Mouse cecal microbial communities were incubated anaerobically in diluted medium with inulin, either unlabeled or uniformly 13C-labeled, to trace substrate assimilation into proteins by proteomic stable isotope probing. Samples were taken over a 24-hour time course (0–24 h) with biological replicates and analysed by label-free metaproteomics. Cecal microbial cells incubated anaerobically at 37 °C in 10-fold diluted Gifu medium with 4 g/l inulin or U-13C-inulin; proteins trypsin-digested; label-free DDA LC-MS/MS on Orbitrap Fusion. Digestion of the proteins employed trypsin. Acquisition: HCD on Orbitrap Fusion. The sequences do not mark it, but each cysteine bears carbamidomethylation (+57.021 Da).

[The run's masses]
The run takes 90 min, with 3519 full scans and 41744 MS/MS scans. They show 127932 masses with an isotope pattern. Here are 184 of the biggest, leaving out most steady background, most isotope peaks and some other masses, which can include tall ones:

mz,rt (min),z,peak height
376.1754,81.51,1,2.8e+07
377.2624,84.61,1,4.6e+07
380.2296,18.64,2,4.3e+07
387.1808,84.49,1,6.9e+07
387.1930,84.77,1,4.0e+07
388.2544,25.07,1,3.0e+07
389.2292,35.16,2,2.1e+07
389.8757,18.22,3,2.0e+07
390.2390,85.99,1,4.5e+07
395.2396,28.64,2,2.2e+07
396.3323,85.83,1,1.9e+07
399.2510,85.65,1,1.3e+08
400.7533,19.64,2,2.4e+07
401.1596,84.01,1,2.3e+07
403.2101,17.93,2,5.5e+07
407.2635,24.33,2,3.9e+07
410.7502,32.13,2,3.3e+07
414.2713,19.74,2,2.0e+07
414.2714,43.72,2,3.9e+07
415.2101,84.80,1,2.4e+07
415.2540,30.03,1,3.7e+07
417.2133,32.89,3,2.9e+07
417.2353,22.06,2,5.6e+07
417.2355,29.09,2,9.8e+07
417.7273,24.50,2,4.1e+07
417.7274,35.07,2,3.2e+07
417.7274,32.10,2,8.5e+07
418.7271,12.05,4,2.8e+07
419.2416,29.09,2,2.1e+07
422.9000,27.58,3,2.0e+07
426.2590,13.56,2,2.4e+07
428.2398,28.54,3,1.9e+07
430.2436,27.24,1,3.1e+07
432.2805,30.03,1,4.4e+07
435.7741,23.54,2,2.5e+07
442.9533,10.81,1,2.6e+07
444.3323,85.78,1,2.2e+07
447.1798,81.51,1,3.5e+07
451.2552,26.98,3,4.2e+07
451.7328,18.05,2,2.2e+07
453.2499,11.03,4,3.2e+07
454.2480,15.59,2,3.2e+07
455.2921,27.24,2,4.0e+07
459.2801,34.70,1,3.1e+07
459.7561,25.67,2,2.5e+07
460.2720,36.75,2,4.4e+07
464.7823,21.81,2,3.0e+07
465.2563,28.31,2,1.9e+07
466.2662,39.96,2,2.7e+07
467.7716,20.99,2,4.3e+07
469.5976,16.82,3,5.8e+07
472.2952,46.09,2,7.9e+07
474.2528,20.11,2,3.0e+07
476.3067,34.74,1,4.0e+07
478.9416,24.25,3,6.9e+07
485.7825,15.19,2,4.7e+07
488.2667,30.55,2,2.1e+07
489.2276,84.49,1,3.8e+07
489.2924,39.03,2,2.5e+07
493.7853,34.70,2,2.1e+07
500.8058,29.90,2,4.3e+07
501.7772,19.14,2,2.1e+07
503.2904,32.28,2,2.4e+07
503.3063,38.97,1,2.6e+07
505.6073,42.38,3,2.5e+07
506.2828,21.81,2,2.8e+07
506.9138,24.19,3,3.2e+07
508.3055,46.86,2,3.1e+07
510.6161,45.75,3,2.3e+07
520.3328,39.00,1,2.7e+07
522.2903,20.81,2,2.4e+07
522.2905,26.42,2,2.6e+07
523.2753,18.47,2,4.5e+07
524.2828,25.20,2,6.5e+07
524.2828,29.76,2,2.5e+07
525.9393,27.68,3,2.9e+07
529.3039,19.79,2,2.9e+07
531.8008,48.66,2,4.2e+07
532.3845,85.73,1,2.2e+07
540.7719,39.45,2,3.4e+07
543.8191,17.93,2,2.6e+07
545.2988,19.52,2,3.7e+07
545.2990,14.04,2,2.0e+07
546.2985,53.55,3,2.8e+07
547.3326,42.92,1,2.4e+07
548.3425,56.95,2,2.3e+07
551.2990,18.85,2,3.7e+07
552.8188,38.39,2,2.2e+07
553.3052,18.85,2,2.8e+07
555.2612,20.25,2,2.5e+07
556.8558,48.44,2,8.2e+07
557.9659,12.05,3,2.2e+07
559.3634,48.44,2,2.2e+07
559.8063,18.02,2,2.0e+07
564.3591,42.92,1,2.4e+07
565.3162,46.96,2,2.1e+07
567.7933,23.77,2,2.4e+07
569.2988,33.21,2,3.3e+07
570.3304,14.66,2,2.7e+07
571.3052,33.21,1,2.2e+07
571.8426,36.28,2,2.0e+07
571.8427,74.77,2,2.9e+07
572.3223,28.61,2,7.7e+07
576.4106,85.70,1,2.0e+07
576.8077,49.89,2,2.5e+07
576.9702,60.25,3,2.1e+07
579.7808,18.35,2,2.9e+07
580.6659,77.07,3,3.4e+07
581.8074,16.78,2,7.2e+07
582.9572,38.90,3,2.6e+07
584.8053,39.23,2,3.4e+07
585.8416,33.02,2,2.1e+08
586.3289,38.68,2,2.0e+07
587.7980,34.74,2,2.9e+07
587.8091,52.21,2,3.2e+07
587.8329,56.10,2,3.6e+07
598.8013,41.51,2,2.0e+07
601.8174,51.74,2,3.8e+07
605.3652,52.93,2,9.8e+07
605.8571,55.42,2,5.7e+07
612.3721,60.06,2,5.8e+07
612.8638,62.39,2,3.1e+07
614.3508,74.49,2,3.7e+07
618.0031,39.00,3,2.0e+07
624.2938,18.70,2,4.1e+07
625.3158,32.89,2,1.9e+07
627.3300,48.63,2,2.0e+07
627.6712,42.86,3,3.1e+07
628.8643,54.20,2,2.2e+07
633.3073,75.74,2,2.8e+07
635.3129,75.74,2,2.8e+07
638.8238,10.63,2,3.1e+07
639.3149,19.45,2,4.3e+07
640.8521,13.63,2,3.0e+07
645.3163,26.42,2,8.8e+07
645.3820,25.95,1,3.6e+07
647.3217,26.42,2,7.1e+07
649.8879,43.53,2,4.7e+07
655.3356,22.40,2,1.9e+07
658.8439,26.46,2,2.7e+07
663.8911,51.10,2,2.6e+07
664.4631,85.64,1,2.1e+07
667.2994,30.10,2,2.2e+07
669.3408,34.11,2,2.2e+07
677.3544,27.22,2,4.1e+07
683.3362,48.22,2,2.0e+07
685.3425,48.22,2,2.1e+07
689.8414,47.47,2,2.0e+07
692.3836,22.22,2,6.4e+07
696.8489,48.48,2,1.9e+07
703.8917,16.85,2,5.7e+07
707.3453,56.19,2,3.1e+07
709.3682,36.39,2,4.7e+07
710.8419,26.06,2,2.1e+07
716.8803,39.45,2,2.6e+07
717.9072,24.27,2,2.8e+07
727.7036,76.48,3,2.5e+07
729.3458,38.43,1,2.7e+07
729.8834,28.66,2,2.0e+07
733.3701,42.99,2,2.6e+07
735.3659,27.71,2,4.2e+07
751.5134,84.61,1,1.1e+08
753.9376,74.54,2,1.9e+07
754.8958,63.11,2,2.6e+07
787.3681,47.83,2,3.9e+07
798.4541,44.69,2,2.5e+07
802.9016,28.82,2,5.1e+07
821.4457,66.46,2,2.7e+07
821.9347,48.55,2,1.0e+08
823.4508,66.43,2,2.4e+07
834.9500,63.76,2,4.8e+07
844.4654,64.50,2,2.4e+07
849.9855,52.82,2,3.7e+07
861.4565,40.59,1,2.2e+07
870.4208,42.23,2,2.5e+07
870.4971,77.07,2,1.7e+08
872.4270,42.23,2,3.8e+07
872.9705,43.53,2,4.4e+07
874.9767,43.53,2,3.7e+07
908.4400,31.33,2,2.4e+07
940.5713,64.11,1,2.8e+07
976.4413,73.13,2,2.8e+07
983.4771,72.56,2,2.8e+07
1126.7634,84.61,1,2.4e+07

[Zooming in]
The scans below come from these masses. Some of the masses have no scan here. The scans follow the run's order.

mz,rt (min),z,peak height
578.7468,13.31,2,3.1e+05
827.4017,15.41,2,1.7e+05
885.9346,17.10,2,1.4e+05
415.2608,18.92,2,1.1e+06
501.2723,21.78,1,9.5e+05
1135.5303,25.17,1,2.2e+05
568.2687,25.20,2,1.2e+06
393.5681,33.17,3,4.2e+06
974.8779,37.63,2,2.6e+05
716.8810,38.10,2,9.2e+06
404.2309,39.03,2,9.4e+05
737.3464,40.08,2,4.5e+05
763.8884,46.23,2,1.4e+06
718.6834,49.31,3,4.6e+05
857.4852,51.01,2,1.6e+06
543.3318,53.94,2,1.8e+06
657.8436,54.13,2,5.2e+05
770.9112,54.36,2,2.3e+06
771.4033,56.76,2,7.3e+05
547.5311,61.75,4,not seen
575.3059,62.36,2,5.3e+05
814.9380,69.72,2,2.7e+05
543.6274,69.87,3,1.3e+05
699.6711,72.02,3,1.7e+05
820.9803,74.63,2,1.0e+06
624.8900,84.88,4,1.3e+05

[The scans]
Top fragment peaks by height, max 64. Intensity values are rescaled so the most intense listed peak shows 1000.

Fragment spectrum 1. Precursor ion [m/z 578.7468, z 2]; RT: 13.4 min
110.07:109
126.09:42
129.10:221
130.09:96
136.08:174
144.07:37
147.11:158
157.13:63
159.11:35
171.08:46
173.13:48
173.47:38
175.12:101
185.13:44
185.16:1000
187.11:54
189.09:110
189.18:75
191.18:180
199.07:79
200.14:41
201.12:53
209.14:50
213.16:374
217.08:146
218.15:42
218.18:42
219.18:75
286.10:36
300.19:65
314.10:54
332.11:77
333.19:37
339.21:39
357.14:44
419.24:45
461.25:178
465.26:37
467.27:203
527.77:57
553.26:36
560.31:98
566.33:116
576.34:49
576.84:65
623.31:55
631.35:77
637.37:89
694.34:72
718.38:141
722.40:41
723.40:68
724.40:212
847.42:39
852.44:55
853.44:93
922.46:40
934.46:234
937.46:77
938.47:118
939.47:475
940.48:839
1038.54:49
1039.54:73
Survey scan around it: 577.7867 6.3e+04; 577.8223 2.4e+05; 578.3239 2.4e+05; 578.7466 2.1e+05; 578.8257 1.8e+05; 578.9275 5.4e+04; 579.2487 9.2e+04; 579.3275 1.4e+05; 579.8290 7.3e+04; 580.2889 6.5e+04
Ions assigned: 147.11 y1 +K, 623.31 y5, 694.34 y6 +A, 217.08 b2 +DT, 332.11 b3 +D, 129.10 y1-H2O, 130.09 y1-NH3, 199.07 b2-H2O, 314.10 b3-H2O, 189.09 a2
Best match: DTDMATEM(ox)VK
Conf.: 90%

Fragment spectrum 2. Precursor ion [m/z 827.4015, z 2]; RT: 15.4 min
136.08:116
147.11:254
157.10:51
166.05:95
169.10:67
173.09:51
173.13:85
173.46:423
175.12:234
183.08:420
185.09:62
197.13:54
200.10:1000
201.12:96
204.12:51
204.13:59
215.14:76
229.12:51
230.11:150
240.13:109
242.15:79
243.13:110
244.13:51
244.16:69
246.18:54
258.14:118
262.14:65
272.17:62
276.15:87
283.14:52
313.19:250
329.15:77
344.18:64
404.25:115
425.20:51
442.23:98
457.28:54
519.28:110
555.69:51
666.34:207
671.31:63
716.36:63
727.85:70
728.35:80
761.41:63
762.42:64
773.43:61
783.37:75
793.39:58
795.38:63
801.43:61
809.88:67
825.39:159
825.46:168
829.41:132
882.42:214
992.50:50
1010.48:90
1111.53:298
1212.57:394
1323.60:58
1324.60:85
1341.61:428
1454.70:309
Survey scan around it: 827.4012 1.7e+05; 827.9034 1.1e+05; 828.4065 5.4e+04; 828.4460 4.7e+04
Ions assigned: 147.11 y1 +K, 276.15 y2 +E, 404.25 y3 +K, 519.28 y4 +D, 666.34 y5 +F, 795.38 y6 +E, 882.42 y7 +S, 1010.48 y8 +Q, 1111.53 y9 +T, 1212.57 y10 +T, 1341.61 y11 +E, 671.31 y11 2+, 1454.70 y12 +I, 727.85 y12 2+, 200.10 b2 +AQ, 313.19 b3 +I, 442.23 b4 +E, 258.14 y2-H2O, 1323.60 y11-H2O, 783.37 y13-NH3 2+, 183.08 b2-NH3, 425.20 b4-NH3, 215.14 internal-IE-CO, 230.11 internal-TQ, 242.15 internal-QI, 243.13 internal-IE, 244.13 internal-DK, 344.18 internal-IET, 728.35 y12 2+ 13C, 1324.60 y11-H2O 13C
Best match: AQIETTQSEFDKEK
Conf.: 99%

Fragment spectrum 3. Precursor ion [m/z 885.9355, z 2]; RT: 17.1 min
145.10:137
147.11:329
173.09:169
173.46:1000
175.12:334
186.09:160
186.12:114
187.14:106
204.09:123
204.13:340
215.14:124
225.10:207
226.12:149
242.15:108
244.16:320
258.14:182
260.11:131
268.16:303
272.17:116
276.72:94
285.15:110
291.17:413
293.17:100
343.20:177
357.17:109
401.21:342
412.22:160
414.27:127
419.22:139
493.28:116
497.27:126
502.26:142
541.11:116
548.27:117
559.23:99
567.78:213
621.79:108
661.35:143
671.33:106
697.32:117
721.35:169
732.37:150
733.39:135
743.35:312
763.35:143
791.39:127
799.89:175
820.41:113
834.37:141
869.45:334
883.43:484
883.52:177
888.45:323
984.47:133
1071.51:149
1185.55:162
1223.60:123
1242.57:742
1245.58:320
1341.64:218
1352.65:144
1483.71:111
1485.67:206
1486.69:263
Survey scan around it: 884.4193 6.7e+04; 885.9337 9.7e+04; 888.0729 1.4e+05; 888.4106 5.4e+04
Ions assigned: 147.11 y1 +K, 204.13 y2 +G, 291.17 y3 +S, 419.22 y4 +Q, 548.27 y5 +Q(deam), 661.35 y6 +L, 869.45 y8 +HA, 984.47 y9 +D, 1071.51 y10 +S, 1185.55 y11 +N, 1242.57 y12 +G, 621.79 y12 2+, 1341.64 y13 +V, 671.33 y13 2+, 1485.67 y15 +GS, 743.35 y15 2+, 799.89 y16 2+ +I, 173.09 b2 +AT, 343.20 b4 +IG, 1223.60 b13, 1352.65 b14 +Q(deam), 186.12 y2-H2O, 401.21 y4-H2O, 791.39 y16-NH3 2+, 268.16 b3-H2O, 412.22 b5-H2O, 145.10 a2, 187.14 internal-TI-CO, 215.14 internal-TI, 258.14 internal-IGS
Best match: ATIGSVGNSDHALQ(deam)QSGK
Conf.: 99%

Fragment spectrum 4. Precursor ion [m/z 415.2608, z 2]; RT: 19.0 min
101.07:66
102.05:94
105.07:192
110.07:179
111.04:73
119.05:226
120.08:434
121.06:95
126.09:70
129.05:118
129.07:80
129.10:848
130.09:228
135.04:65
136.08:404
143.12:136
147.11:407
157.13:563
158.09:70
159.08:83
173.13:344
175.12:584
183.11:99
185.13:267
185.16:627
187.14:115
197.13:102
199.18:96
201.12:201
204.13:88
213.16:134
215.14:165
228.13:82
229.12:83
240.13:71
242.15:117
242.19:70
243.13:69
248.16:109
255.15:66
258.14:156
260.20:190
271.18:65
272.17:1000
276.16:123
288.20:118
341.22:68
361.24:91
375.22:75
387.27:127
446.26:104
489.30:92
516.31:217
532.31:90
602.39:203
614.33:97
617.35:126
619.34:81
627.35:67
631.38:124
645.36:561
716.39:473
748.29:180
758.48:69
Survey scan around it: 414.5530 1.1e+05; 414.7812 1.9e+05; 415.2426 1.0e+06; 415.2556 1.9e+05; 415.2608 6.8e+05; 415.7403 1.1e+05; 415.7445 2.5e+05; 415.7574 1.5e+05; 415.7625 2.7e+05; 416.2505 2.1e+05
Ions assigned: 147.11 y1 +K, 248.16 y2 +T, 361.24 y3 +L, 489.30 y4 +Q, 602.39 y5 +I, 758.48 y7 +GV, 129.07 b2 +AG, 228.13 b3 +V, 341.22 b4 +I, 129.10 y1-H2O, 130.09 y1-NH3, 101.07 a2
Best match: AGVIQLTK
Conf.: 45%
Could also be: NILQTLK (prob. 40%); something unlisted (prob. 15%)

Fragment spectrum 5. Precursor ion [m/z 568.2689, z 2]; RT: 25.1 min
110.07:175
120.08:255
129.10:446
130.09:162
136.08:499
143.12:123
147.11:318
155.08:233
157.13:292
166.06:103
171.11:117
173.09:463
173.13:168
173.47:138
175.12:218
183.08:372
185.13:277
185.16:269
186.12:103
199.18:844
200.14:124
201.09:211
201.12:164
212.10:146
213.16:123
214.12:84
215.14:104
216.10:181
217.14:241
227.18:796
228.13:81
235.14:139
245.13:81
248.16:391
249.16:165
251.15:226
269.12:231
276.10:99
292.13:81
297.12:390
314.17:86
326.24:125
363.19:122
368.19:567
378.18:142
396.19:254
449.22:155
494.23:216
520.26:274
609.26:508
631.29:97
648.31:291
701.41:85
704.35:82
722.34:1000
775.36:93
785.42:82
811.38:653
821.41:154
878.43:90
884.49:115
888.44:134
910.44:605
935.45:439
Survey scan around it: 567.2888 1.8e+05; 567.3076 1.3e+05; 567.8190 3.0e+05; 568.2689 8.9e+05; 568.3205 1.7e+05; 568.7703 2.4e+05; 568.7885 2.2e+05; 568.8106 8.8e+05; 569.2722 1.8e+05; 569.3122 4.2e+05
Ions assigned: 147.11 y1 +K, 248.16 y2 +T, 363.19 y3 +D, 494.23 y4 +M, 609.26 y5 +D, 722.34 y6 +L, 821.41 y7 +V, 878.43 y8 +G, 935.45 y9 +G, 201.09 b2 +EA, 129.10 y1-H2O, 130.09 y1-NH3, 183.08 b2-H2O, 297.12 b4-H2O, 396.19 b5-H2O, 173.09 a2, 214.12 internal-GGV
Best match: EAGGVLDMDTK
Conf.: 99%

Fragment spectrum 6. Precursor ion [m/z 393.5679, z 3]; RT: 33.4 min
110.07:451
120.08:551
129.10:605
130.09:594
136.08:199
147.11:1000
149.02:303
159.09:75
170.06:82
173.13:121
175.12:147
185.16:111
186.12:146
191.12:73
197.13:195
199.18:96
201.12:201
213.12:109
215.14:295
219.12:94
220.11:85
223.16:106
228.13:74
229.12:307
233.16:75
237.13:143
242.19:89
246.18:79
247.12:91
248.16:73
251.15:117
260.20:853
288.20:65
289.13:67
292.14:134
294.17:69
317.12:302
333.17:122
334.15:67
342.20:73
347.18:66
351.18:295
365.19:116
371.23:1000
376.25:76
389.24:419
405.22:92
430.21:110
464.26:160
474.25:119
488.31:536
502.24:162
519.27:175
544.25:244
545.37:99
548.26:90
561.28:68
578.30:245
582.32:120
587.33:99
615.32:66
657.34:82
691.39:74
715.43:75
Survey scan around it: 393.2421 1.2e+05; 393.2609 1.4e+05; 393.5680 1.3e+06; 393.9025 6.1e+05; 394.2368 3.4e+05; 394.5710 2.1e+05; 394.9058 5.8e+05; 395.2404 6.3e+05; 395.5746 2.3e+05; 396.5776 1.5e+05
Ions assigned: 147.11 y1 +K, 260.20 y2 +I, 389.24 y3 +E, 488.31 y4 +V, 715.43 y6 +NI, 351.18 b3 +NVH, 464.26 b4 +I, 578.30 b5 +N, 691.39 b6 +I, 129.10 y1-H2O, 130.09 y1-NH3, 242.19 y2-H2O, 371.23 y3-H2O, 333.17 b3-H2O, 334.15 b3-NH3, 561.28 b5-NH3, 186.12 a2, 201.12 internal-VE-CO, 223.16 internal-HI-CO, 228.13 internal-IN, 229.12 internal-VE, 237.13 internal-VH, 251.15 internal-HI, 342.20 internal-IVE, 365.19 internal-HIN, 110.07 immonium H
Best match: NVHINIVEIK
Conf.: 99%

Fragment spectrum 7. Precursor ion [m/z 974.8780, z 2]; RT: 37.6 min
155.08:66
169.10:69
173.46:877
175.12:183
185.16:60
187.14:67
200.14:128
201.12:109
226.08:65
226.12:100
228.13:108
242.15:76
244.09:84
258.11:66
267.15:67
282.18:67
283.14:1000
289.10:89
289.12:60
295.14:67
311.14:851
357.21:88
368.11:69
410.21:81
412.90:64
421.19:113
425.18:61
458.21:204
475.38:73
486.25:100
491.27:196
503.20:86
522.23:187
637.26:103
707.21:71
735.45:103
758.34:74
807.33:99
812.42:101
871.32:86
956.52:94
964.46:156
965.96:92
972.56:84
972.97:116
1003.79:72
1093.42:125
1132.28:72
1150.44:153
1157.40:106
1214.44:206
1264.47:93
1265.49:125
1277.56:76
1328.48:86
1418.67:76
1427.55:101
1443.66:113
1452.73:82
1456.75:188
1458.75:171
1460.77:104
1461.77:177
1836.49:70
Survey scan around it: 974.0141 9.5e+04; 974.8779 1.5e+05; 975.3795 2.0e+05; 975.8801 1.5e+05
Ions assigned: 421.19 y3 +CNK, 522.23 y4 +T, 637.26 y5 +D, 871.32 y7 +SM(ox), 1214.44 y11, 1328.48 y12 +N, 311.14 b2 +YF, 458.21 b3 +F, 807.33 y7-CH4SO, 1093.42 y10-CH4SO, 1150.44 y11-CH4SO, 1427.55 y13-CH4SO, 283.14 a2, 425.18 internal-FYN
Best match: YFFYNGGNDSM(ox)DTCNK
Conf.: 99%

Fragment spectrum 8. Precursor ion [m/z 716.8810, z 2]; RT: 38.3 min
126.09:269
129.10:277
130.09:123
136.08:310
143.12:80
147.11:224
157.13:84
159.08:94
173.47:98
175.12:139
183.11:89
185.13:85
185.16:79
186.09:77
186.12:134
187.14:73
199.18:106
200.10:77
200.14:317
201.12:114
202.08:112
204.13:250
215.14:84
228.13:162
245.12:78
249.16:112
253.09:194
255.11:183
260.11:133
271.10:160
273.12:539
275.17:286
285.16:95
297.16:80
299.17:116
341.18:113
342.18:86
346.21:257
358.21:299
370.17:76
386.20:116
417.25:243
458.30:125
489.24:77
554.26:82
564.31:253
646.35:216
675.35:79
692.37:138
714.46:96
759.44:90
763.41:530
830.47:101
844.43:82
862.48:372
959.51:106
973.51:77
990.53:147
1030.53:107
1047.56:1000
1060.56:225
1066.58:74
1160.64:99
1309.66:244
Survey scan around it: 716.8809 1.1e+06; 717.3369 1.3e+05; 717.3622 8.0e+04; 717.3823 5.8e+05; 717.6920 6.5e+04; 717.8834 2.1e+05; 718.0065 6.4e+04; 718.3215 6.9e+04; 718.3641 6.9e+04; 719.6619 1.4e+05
Ions assigned: 147.11 y1 +K, 204.13 y2 +G, 275.17 y3 +A, 346.21 y4 +A, 417.25 y5 +A, 564.31 y6 +F, 692.37 y7 +Q, 763.41 y8 +A, 862.48 y9 +V, 990.53 y10 +Q, 1047.56 y11 +G, 1160.64 y12 +L, 159.08 b2 +AS, 273.12 b3 +N, 386.20 b4 +L, 129.10 y1-H2O, 130.09 y1-NH3, 186.12 y2-H2O, 675.35 y7-NH3, 973.51 y10-NH3, 1030.53 y11-NH3, 255.11 b3-H2O, 554.26 b6-NH3, 245.12 a3, 358.21 a4, 186.09 internal-GQ, 200.10 internal-AQ, 200.14 internal-NL-CO, 202.08 internal-SN, 228.13 internal-NL, 285.16 internal-NLG, 299.17 internal-LGQ
Best match: ASNLGQVAQFAAAGK
Conf.: 50%
Could also be: ASNIGQVAQFAAAGK (prob. 50%)

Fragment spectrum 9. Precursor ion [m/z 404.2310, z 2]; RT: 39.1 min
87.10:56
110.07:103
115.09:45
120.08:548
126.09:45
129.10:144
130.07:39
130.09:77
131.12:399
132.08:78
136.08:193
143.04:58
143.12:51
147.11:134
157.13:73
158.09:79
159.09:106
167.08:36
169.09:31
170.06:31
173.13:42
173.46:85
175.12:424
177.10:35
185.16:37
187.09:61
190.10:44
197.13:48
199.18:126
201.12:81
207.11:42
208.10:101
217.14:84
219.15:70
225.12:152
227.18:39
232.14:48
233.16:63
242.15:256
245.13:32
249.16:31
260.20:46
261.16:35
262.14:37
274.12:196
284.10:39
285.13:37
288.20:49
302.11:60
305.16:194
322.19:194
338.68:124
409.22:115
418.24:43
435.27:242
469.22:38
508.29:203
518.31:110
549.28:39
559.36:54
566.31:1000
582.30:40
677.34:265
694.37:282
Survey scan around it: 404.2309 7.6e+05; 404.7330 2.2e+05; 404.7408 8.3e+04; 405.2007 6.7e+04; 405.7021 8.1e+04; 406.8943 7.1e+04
Ions assigned: 175.12 y1 +R, 288.20 y2 +L, 435.27 y3 +F, 566.31 y4 +M, 694.37 y6 +AG, 242.15 b3 +LAG, 158.09 y1-NH3, 418.24 y3-NH3, 549.28 y4-NH3, 677.34 y6-NH3, 157.13 a2, 233.16 internal-FL-CO, 261.16 internal-FL, 120.08 immonium F
Best match: LAGMFLR
Conf.: 98%

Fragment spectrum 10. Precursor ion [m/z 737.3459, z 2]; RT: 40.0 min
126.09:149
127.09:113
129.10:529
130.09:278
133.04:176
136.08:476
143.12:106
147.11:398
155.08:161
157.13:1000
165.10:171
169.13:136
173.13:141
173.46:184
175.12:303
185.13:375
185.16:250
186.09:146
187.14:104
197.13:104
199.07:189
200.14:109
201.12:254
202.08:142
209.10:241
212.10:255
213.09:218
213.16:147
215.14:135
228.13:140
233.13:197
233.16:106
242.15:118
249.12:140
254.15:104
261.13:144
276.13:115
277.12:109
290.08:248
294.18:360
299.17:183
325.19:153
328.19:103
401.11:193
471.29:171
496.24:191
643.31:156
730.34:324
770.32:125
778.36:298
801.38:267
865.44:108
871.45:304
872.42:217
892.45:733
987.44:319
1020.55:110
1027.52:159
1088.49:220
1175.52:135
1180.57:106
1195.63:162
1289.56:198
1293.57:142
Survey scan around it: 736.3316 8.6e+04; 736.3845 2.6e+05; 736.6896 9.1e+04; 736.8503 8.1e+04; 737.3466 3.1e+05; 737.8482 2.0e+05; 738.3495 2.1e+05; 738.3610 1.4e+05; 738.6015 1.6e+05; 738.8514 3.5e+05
Ions assigned: 147.11 y1 +K, 294.18 y2 +F, 496.24 y4 +SD, 643.31 y5 +F, 730.34 y6 +S, 801.38 y7 +A, 872.42 y8 +A, 987.44 y9 +D, 1088.49 y10 +T, 1175.52 y11 +S, 1289.56 y12 +N, 185.13 b2 +AI, 299.17 b3 +N, 129.10 y1-H2O, 130.09 y1-NH3, 157.13 a2
Best match: AINSTDAASFSDFK
Conf.: 99%

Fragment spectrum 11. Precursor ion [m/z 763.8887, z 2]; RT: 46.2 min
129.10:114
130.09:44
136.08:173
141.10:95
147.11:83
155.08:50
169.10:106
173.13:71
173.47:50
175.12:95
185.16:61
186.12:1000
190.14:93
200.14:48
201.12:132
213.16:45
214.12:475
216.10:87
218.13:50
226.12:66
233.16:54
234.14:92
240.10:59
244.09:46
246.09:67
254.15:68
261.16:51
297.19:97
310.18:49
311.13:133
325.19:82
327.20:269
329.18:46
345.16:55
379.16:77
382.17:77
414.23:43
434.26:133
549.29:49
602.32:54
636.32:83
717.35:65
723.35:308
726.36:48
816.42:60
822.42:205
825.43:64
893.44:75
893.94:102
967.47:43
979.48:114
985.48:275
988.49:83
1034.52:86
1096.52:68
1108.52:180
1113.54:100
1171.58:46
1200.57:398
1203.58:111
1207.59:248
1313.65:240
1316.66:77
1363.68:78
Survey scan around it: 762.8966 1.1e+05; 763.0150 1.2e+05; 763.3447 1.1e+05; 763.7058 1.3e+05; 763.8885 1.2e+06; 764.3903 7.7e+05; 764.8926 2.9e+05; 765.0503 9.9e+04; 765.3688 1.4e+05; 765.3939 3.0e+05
Ions assigned: 147.11 y1 +K, 234.14 y2 +S, 434.26 y4 +SL, 549.29 y5 +D, 636.32 y6 +S, 723.35 y7 +S, 822.42 y8 +V, 985.48 y9 +Y, 1113.54 y10 +Q, 1200.57 y11 +S, 1313.65 y12 +L, 214.12 b2 +NV, 327.20 b3 +L, 414.23 b4 +S, 129.10 y1-H2O, 130.09 y1-NH3, 967.47 y9-H2O, 1096.52 y10-NH3, 310.18 b3-NH3, 186.12 a2, 173.13 internal-LS-CO, 185.16 internal-VL-CO, 201.12 internal-LS, 213.16 internal-VL, 216.10 internal-SQ, 329.18 internal-LSQ, 379.16 internal-SQY, 136.08 immonium Y
Best match: NVLSQYVSSDSLSK
Conf.: 99%

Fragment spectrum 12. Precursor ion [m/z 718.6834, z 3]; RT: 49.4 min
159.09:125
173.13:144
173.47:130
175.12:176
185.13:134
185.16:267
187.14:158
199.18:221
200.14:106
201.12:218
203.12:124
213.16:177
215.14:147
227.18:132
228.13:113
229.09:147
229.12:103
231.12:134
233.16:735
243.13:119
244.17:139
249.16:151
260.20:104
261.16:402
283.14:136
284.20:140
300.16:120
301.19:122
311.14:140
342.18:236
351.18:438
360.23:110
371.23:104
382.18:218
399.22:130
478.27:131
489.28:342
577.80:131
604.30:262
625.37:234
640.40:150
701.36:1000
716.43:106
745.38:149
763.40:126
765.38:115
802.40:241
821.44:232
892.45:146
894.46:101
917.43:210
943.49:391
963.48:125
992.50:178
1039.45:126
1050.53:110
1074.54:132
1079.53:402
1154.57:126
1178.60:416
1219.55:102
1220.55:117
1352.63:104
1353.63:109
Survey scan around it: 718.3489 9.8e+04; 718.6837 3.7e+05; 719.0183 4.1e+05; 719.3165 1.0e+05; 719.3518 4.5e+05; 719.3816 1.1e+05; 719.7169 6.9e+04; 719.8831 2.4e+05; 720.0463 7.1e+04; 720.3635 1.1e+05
Ions assigned: 175.12 y1 +R, 489.28 y5, 604.30 y6 +D, 701.36 y7 +P, 351.18 y7 2+, 802.40 y8 +T, 917.43 y9 +D, 243.13 b2 +LE, 371.23 b3 +K, 640.40 b6 +LGV, 1074.54 b10, 1352.63 b12 +YD, 342.18 y7-H2O 2+, 215.14 a2, 1353.63 b12 13C
Best match: LEKLGVFGDDYDTPDGTGVR
Conf.: 80%
Could also be: LKELGVFGDDYDTPDGTGVR (prob. 10%)

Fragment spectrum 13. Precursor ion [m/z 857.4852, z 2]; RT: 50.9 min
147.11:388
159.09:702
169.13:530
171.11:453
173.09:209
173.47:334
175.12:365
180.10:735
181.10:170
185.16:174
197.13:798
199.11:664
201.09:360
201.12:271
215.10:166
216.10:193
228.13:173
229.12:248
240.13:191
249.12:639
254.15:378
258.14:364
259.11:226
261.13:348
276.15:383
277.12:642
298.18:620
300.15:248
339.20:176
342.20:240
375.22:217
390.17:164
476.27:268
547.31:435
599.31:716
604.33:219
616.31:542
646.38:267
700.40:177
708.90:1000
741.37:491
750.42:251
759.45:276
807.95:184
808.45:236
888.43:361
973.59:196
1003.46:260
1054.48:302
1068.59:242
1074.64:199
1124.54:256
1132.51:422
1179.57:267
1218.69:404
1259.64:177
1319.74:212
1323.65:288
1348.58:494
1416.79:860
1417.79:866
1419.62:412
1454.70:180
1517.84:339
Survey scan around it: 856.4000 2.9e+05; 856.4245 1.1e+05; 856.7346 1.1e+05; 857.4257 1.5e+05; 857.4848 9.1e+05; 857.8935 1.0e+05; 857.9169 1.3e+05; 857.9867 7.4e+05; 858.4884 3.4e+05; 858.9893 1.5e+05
Ions assigned: 147.11 y1 +K, 276.15 y2 +E, 375.22 y3 +V, 476.27 y4 +T, 547.31 y5 +A, 646.38 y6 +V, 759.45 y7 +L, 973.59 y9 +TI, 1074.64 y10 +T, 1218.69 y12 +GS, 1319.74 y13 +T, 1416.79 y14 +P, 708.90 y14 2+, 1517.84 y15 +T, 807.95 y16 2+ +P, 197.13 b2 +VP, 298.18 b3 +T, 1068.59 b11, 258.14 y2-H2O, 750.42 y15-H2O 2+, 169.13 a2, 300.15 internal-TPT, 808.45 y16 2+ 13C, 1417.79 y14 13C
Best match: VPTPTGSTTILVATVEK
Conf.: 99%

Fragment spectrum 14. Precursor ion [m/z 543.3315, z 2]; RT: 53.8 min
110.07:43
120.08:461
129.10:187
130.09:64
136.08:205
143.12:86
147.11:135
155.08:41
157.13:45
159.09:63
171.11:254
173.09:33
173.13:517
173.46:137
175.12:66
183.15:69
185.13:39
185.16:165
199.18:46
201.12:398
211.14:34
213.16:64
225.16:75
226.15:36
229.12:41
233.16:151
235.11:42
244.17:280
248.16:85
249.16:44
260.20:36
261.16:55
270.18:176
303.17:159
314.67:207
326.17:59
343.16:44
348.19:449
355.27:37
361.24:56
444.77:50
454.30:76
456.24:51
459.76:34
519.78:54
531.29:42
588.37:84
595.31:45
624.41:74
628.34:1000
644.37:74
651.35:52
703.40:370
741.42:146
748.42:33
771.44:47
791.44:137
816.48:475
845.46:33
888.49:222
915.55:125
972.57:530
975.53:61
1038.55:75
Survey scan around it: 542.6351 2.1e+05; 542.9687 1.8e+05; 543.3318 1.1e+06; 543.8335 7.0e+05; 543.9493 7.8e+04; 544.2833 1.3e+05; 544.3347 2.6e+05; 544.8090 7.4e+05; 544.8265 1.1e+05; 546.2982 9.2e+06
Ions assigned: 147.11 y1 +K, 248.16 y2 +T, 361.24 y3 +L, 588.37 y5 +NL, 703.40 y6 +D, 816.48 y7 +I, 915.55 y8 +V, 972.57 y9 +G, 171.11 b2 +IG, 270.18 b3 +V, 129.10 y1-H2O, 130.09 y1-NH3, 595.31 b6-NH3, 143.12 a2, 343.16 internal-IDN, 456.24 internal-IDNL
Best match: IGVIDNLLTK
Conf.: 99%

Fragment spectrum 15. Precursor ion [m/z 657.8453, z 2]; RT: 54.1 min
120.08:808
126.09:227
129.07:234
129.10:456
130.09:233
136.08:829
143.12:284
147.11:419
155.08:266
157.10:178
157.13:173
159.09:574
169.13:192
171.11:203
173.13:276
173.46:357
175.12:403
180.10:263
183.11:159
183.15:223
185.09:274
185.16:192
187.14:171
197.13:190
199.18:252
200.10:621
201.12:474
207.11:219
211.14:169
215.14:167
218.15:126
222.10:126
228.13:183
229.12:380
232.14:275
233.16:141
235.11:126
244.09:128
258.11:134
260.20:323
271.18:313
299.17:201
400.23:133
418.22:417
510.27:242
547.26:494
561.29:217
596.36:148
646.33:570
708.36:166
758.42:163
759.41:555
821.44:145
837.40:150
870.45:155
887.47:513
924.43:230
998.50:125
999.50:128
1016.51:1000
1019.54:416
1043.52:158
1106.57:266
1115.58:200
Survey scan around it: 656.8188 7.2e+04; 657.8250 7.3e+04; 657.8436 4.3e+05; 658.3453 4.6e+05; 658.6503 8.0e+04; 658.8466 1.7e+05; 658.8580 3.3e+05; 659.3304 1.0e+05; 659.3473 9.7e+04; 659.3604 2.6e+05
Ions assigned: 175.12 y1 +R, 232.14 y2 +G, 418.22 y3 +W, 547.26 y4 +E, 646.33 y5 +V, 759.41 y6 +L, 887.47 y7 +Q, 1016.51 y8 +E, 1115.58 y9 +V, 129.07 b2 +AG, 200.10 b3 +A, 299.17 b4 +V, 870.45 y7-NH3, 998.50 y8-H2O, 271.18 a4, 228.13 internal-GAV, 159.09 immonium W, 999.50 y8-H2O 13C
Best match: AGAVEQLVEWGR
Conf.: 99%

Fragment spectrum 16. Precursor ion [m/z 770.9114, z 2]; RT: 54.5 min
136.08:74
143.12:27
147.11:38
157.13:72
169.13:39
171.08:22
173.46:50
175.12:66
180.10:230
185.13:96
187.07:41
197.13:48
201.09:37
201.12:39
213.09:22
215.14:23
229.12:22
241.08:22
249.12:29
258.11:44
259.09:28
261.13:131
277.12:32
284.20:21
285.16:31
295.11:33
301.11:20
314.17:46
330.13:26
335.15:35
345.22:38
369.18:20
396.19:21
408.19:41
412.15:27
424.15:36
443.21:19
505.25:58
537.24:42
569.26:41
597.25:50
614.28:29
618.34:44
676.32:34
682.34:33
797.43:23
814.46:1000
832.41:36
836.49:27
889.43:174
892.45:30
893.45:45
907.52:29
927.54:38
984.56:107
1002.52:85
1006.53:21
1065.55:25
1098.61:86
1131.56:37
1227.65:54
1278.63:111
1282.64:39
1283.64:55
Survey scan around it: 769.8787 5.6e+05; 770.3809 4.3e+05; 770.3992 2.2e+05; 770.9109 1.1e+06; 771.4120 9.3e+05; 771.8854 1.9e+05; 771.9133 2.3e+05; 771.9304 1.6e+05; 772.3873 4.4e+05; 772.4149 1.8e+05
Ions assigned: 175.12 y1 +R, 335.15 y2 +C, 505.25 y4 +GI, 618.34 y5 +L, 814.46 y7 +PV, 927.54 y8 +I, 984.56 y9 +G, 1098.61 y10 +N, 1227.65 y11 +E, 185.13 b2 +LA, 314.17 b3 +E, 443.21 b4 +E, 614.28 b6 +NG, 797.43 y7-NH3, 597.25 b6-NH3, 157.13 a2, 169.13 internal-PV-CO, 197.13 internal-PV, 201.09 internal-AE, 241.08 internal-EE-H2O, 259.09 internal-EE, 284.20 internal-LGI, 285.16 internal-NGI, 301.11 internal-ENG, 330.13 internal-AEE
Best match: LAEENGIPVLGICR
Conf.: 99%

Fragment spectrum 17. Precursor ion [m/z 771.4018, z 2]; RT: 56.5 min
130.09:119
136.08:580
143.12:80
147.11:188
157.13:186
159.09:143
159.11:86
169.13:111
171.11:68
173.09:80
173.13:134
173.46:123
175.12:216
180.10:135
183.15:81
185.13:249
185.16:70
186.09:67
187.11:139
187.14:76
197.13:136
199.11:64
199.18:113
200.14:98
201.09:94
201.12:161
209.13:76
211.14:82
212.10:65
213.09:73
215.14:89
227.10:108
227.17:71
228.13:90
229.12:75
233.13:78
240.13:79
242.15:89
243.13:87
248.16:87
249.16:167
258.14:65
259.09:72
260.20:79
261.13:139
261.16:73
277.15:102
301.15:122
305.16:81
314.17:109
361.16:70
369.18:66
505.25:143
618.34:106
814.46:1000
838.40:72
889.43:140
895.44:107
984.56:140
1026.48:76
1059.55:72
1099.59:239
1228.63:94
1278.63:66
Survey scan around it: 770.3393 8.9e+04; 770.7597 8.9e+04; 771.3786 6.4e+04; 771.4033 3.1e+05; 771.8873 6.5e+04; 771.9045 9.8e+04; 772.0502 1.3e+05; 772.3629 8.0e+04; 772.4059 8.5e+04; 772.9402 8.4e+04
Compared with scan 16, the neutral mass is about 0.98 Da heavier. The peaks in common include that scan's b2, b3, y1, y4, y5, y7 and y9. Moved by the same mass: scan 16's y10 to 1099.59, y11 to 1228.63.
Ions assigned: 175.12 y1 +R, 505.25 y4 +GIC, 618.34 y5 +L, 814.46 y7 +PV, 984.56 y9 +GI, 1099.59 y10 +N(deam), 1228.63 y11 +E, 185.13 b2 +LA, 314.17 b3 +E, 157.13 a2
Best match: LAEEN(deam)GIPVLGICR
Conf.: 99%

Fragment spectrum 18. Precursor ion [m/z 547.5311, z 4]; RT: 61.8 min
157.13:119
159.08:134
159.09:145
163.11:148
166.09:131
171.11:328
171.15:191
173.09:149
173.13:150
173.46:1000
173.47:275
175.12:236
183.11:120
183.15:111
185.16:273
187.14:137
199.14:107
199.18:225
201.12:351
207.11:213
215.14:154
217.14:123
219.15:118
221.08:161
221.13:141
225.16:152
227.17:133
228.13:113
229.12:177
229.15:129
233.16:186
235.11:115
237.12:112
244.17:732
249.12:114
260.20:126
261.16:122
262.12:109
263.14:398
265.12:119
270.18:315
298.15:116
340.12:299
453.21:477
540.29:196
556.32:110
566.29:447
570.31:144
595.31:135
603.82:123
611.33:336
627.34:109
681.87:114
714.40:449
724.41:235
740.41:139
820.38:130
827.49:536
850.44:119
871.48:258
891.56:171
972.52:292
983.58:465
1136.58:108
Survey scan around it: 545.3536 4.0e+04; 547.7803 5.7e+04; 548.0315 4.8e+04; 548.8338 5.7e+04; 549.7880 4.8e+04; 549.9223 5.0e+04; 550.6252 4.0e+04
Ions assigned: 540.29 y5, 611.33 y6 +A, 724.41 y7 +L, 871.48 y8 +F, 972.52 y9 +T, 603.82 y11 2+ +AY, 340.12 b3 +SDH, 453.21 b4 +I, 566.29 b5 +L, 850.44 b9, 228.13 internal-IGG
Best match: SDHILIGGGMAYTFLAAQGHK
Conf.: 99%

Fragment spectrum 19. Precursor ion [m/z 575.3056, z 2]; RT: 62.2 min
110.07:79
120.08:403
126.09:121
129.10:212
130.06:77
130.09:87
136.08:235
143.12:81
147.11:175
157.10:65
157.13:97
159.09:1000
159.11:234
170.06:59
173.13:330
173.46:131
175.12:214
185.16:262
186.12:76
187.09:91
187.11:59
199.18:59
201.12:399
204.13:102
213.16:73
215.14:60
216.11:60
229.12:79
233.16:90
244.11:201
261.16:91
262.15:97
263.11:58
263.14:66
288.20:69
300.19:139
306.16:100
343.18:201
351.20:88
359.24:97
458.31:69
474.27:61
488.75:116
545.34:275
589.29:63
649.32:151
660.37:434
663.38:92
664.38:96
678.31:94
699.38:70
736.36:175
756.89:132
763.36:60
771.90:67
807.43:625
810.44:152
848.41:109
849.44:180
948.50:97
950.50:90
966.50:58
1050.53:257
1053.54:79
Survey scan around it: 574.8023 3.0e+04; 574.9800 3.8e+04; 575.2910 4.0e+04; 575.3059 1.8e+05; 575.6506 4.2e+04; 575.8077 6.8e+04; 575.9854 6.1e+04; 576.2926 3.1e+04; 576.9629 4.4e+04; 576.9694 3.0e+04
Ions assigned: 175.12 y1 +R, 288.20 y2 +L, 359.24 y3 +A, 458.31 y4 +V, 545.34 y5 +S, 660.37 y6 +D, 807.43 y7 +F, 1050.53 y9 +GW, 157.10 b2 +VG, 343.18 b3 +W, 488.75 y8-NH3 2+, 129.10 a2, 159.11 internal-SV-CO, 187.11 internal-SV, 216.11 internal-GW-CO, 244.11 internal-GW, 120.08 immonium F, 159.09 immonium W
Best match: VGWFDSVALR
Conf.: 99%

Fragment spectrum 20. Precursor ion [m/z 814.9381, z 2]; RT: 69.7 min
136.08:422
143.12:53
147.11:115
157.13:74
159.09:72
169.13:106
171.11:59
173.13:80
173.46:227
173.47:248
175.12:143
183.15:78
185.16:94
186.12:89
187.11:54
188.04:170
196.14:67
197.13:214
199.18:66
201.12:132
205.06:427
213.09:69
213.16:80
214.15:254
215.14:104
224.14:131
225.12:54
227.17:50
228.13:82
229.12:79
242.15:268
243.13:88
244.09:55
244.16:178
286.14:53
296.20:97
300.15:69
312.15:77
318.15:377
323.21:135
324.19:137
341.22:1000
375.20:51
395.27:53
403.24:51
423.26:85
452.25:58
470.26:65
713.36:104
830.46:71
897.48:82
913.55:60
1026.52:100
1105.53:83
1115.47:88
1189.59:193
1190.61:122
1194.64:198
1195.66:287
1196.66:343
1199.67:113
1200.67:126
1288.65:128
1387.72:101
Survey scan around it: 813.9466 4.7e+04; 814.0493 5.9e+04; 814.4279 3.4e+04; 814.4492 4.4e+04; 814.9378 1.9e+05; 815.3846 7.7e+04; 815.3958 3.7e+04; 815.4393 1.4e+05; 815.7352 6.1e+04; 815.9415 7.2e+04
Ions assigned: 147.11 y1 +K, 244.16 y2 +P, 470.26 y4 +EP, 713.36 y6 +GW, 897.48 y8 +AL, 1026.52 y9 +E, 1189.59 y10 +Y, 1387.72 y12 +VV, 242.15 b2 +QL, 341.22 b3 +V, 1288.65 b11, 452.25 y4-H2O, 224.14 b2-H2O, 225.12 b2-NH3, 323.21 b3-H2O, 324.19 b3-NH3, 423.26 b4-NH3, 214.15 a2, 143.12 internal-LG-CO, 171.11 internal-LG, 185.16 internal-LV-CO, 213.16 internal-LV, 136.08 immonium Y, 159.09 immonium W
Best match: QLVVYEALGWEPPK
Conf.: 99%

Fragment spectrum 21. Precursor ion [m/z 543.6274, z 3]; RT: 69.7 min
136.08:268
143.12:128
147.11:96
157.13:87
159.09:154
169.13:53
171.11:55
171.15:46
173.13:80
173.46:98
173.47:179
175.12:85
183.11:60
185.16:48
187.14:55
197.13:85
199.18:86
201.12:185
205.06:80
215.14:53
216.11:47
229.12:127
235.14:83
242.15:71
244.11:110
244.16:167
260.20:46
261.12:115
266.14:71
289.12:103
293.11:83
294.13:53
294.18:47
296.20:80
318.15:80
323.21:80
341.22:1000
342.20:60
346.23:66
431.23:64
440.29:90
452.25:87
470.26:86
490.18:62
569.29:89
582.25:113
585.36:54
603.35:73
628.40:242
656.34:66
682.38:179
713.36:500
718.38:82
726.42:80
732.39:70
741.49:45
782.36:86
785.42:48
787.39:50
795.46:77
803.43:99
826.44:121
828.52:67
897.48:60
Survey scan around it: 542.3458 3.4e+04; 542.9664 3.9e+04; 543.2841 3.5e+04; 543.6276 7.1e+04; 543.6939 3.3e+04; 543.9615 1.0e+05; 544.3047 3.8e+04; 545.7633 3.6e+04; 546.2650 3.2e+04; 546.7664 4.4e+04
The same neutral mass as scan 20, at another charge and at about the same time. Shared peaks include that scan's b2, b3, y1, y2, y4, y6 and y8.
Ions assigned: 147.11 y1 +K, 244.16 y2 +P, 171.11 y3 2+ +P, 470.26 y4 +E, 656.34 y5 +W, 713.36 y6 +G, 826.44 y7 +L, 897.48 y8 +A, 242.15 b2 +QL, 341.22 b3 +V, 440.29 b4 +V, 603.35 b5 +Y, 732.39 b6 +E, 803.43 b7 +A, 452.25 y4-H2O, 323.21 b3-H2O, 785.42 b7-H2O, 216.11 internal-GW-CO, 244.11 internal-GW, 293.11 internal-YE, 136.08 immonium Y, 159.09 immonium W
Best match: QLVVYEALGWEPPK
Conf.: 99%

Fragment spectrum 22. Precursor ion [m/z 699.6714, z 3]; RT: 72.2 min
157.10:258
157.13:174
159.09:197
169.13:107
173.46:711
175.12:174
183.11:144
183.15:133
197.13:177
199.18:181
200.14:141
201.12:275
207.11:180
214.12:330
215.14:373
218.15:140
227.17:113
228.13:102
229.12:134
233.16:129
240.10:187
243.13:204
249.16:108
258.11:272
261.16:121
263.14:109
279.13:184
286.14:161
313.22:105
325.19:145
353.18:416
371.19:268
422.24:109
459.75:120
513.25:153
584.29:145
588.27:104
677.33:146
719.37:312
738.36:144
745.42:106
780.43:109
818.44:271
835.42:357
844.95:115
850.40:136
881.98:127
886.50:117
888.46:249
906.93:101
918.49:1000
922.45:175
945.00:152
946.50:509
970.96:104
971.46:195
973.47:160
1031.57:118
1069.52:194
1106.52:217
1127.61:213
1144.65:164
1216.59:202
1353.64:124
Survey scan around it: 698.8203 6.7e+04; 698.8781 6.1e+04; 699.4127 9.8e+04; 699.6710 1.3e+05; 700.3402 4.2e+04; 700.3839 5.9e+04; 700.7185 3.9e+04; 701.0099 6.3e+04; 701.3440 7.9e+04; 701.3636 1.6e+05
Ions assigned: 738.36 y6, 835.42 y7 +P, 922.45 y8 +S, 1069.52 y9 +F, 1216.59 y10 +F, 1353.64 y11 +H, 677.33 y11 2+, 970.96 y16 2+, 157.10 b2 +GV, 286.14 b3 +E, 971.46 y16 2+ 13C
Best match: GVEIDMVHFFSPPYTTEK
Conf.: 90%

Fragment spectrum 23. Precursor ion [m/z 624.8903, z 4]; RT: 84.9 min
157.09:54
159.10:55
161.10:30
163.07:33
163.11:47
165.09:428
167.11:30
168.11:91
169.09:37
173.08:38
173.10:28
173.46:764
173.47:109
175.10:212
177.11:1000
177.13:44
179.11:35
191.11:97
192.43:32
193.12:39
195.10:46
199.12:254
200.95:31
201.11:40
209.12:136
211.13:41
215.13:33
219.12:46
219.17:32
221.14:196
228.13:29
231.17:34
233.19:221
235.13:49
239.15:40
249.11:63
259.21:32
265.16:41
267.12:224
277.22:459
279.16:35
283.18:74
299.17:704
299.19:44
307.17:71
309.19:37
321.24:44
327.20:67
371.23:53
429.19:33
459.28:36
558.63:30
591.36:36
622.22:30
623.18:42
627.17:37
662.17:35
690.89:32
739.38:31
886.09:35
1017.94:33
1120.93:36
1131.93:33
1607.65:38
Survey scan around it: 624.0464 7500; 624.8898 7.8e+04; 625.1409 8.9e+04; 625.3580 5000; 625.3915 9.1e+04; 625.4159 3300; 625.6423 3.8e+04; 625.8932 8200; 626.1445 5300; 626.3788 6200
Ions assigned: -
Best match: no reliable match

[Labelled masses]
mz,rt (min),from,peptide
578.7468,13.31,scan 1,DTDMATEM(ox)VK
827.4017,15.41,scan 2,AQIETTQSEFDKEK
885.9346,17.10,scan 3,ATIGSVGNSDHALQ(deam)QSGK
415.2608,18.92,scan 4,AGVIQLTK (only a guess)
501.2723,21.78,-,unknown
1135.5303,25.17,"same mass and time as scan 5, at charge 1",EAGGVLDMDTK
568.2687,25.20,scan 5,EAGGVLDMDTK
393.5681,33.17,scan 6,NVHINIVEIK
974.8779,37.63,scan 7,YFFYNGGNDSM(ox)DTCNK
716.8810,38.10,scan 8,ASNLGQVAQFAAAGK (I or L uncertain)
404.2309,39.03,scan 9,LAGMFLR
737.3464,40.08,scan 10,AINSTDAASFSDFK
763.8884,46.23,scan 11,NVLSQYVSSDSLSK
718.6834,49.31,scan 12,LEKLGVFGDDYDTPDGTGVR (uncertain)
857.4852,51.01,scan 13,VPTPTGSTTILVATVEK
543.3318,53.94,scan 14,IGVIDNLLTK
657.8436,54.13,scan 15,AGAVEQLVEWGR
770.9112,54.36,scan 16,LAEENGIPVLGICR
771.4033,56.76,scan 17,LAEEN(deam)GIPVLGICR
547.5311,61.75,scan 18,SDHILIGGGMAYTFLAAQGHK
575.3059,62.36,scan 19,VGWFDSVALR
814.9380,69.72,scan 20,QLVVYEALGWEPPK
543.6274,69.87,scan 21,QLVVYEALGWEPPK
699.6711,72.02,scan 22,GVEIDMVHFFSPPYTTEK
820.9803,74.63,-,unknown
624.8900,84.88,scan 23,unknown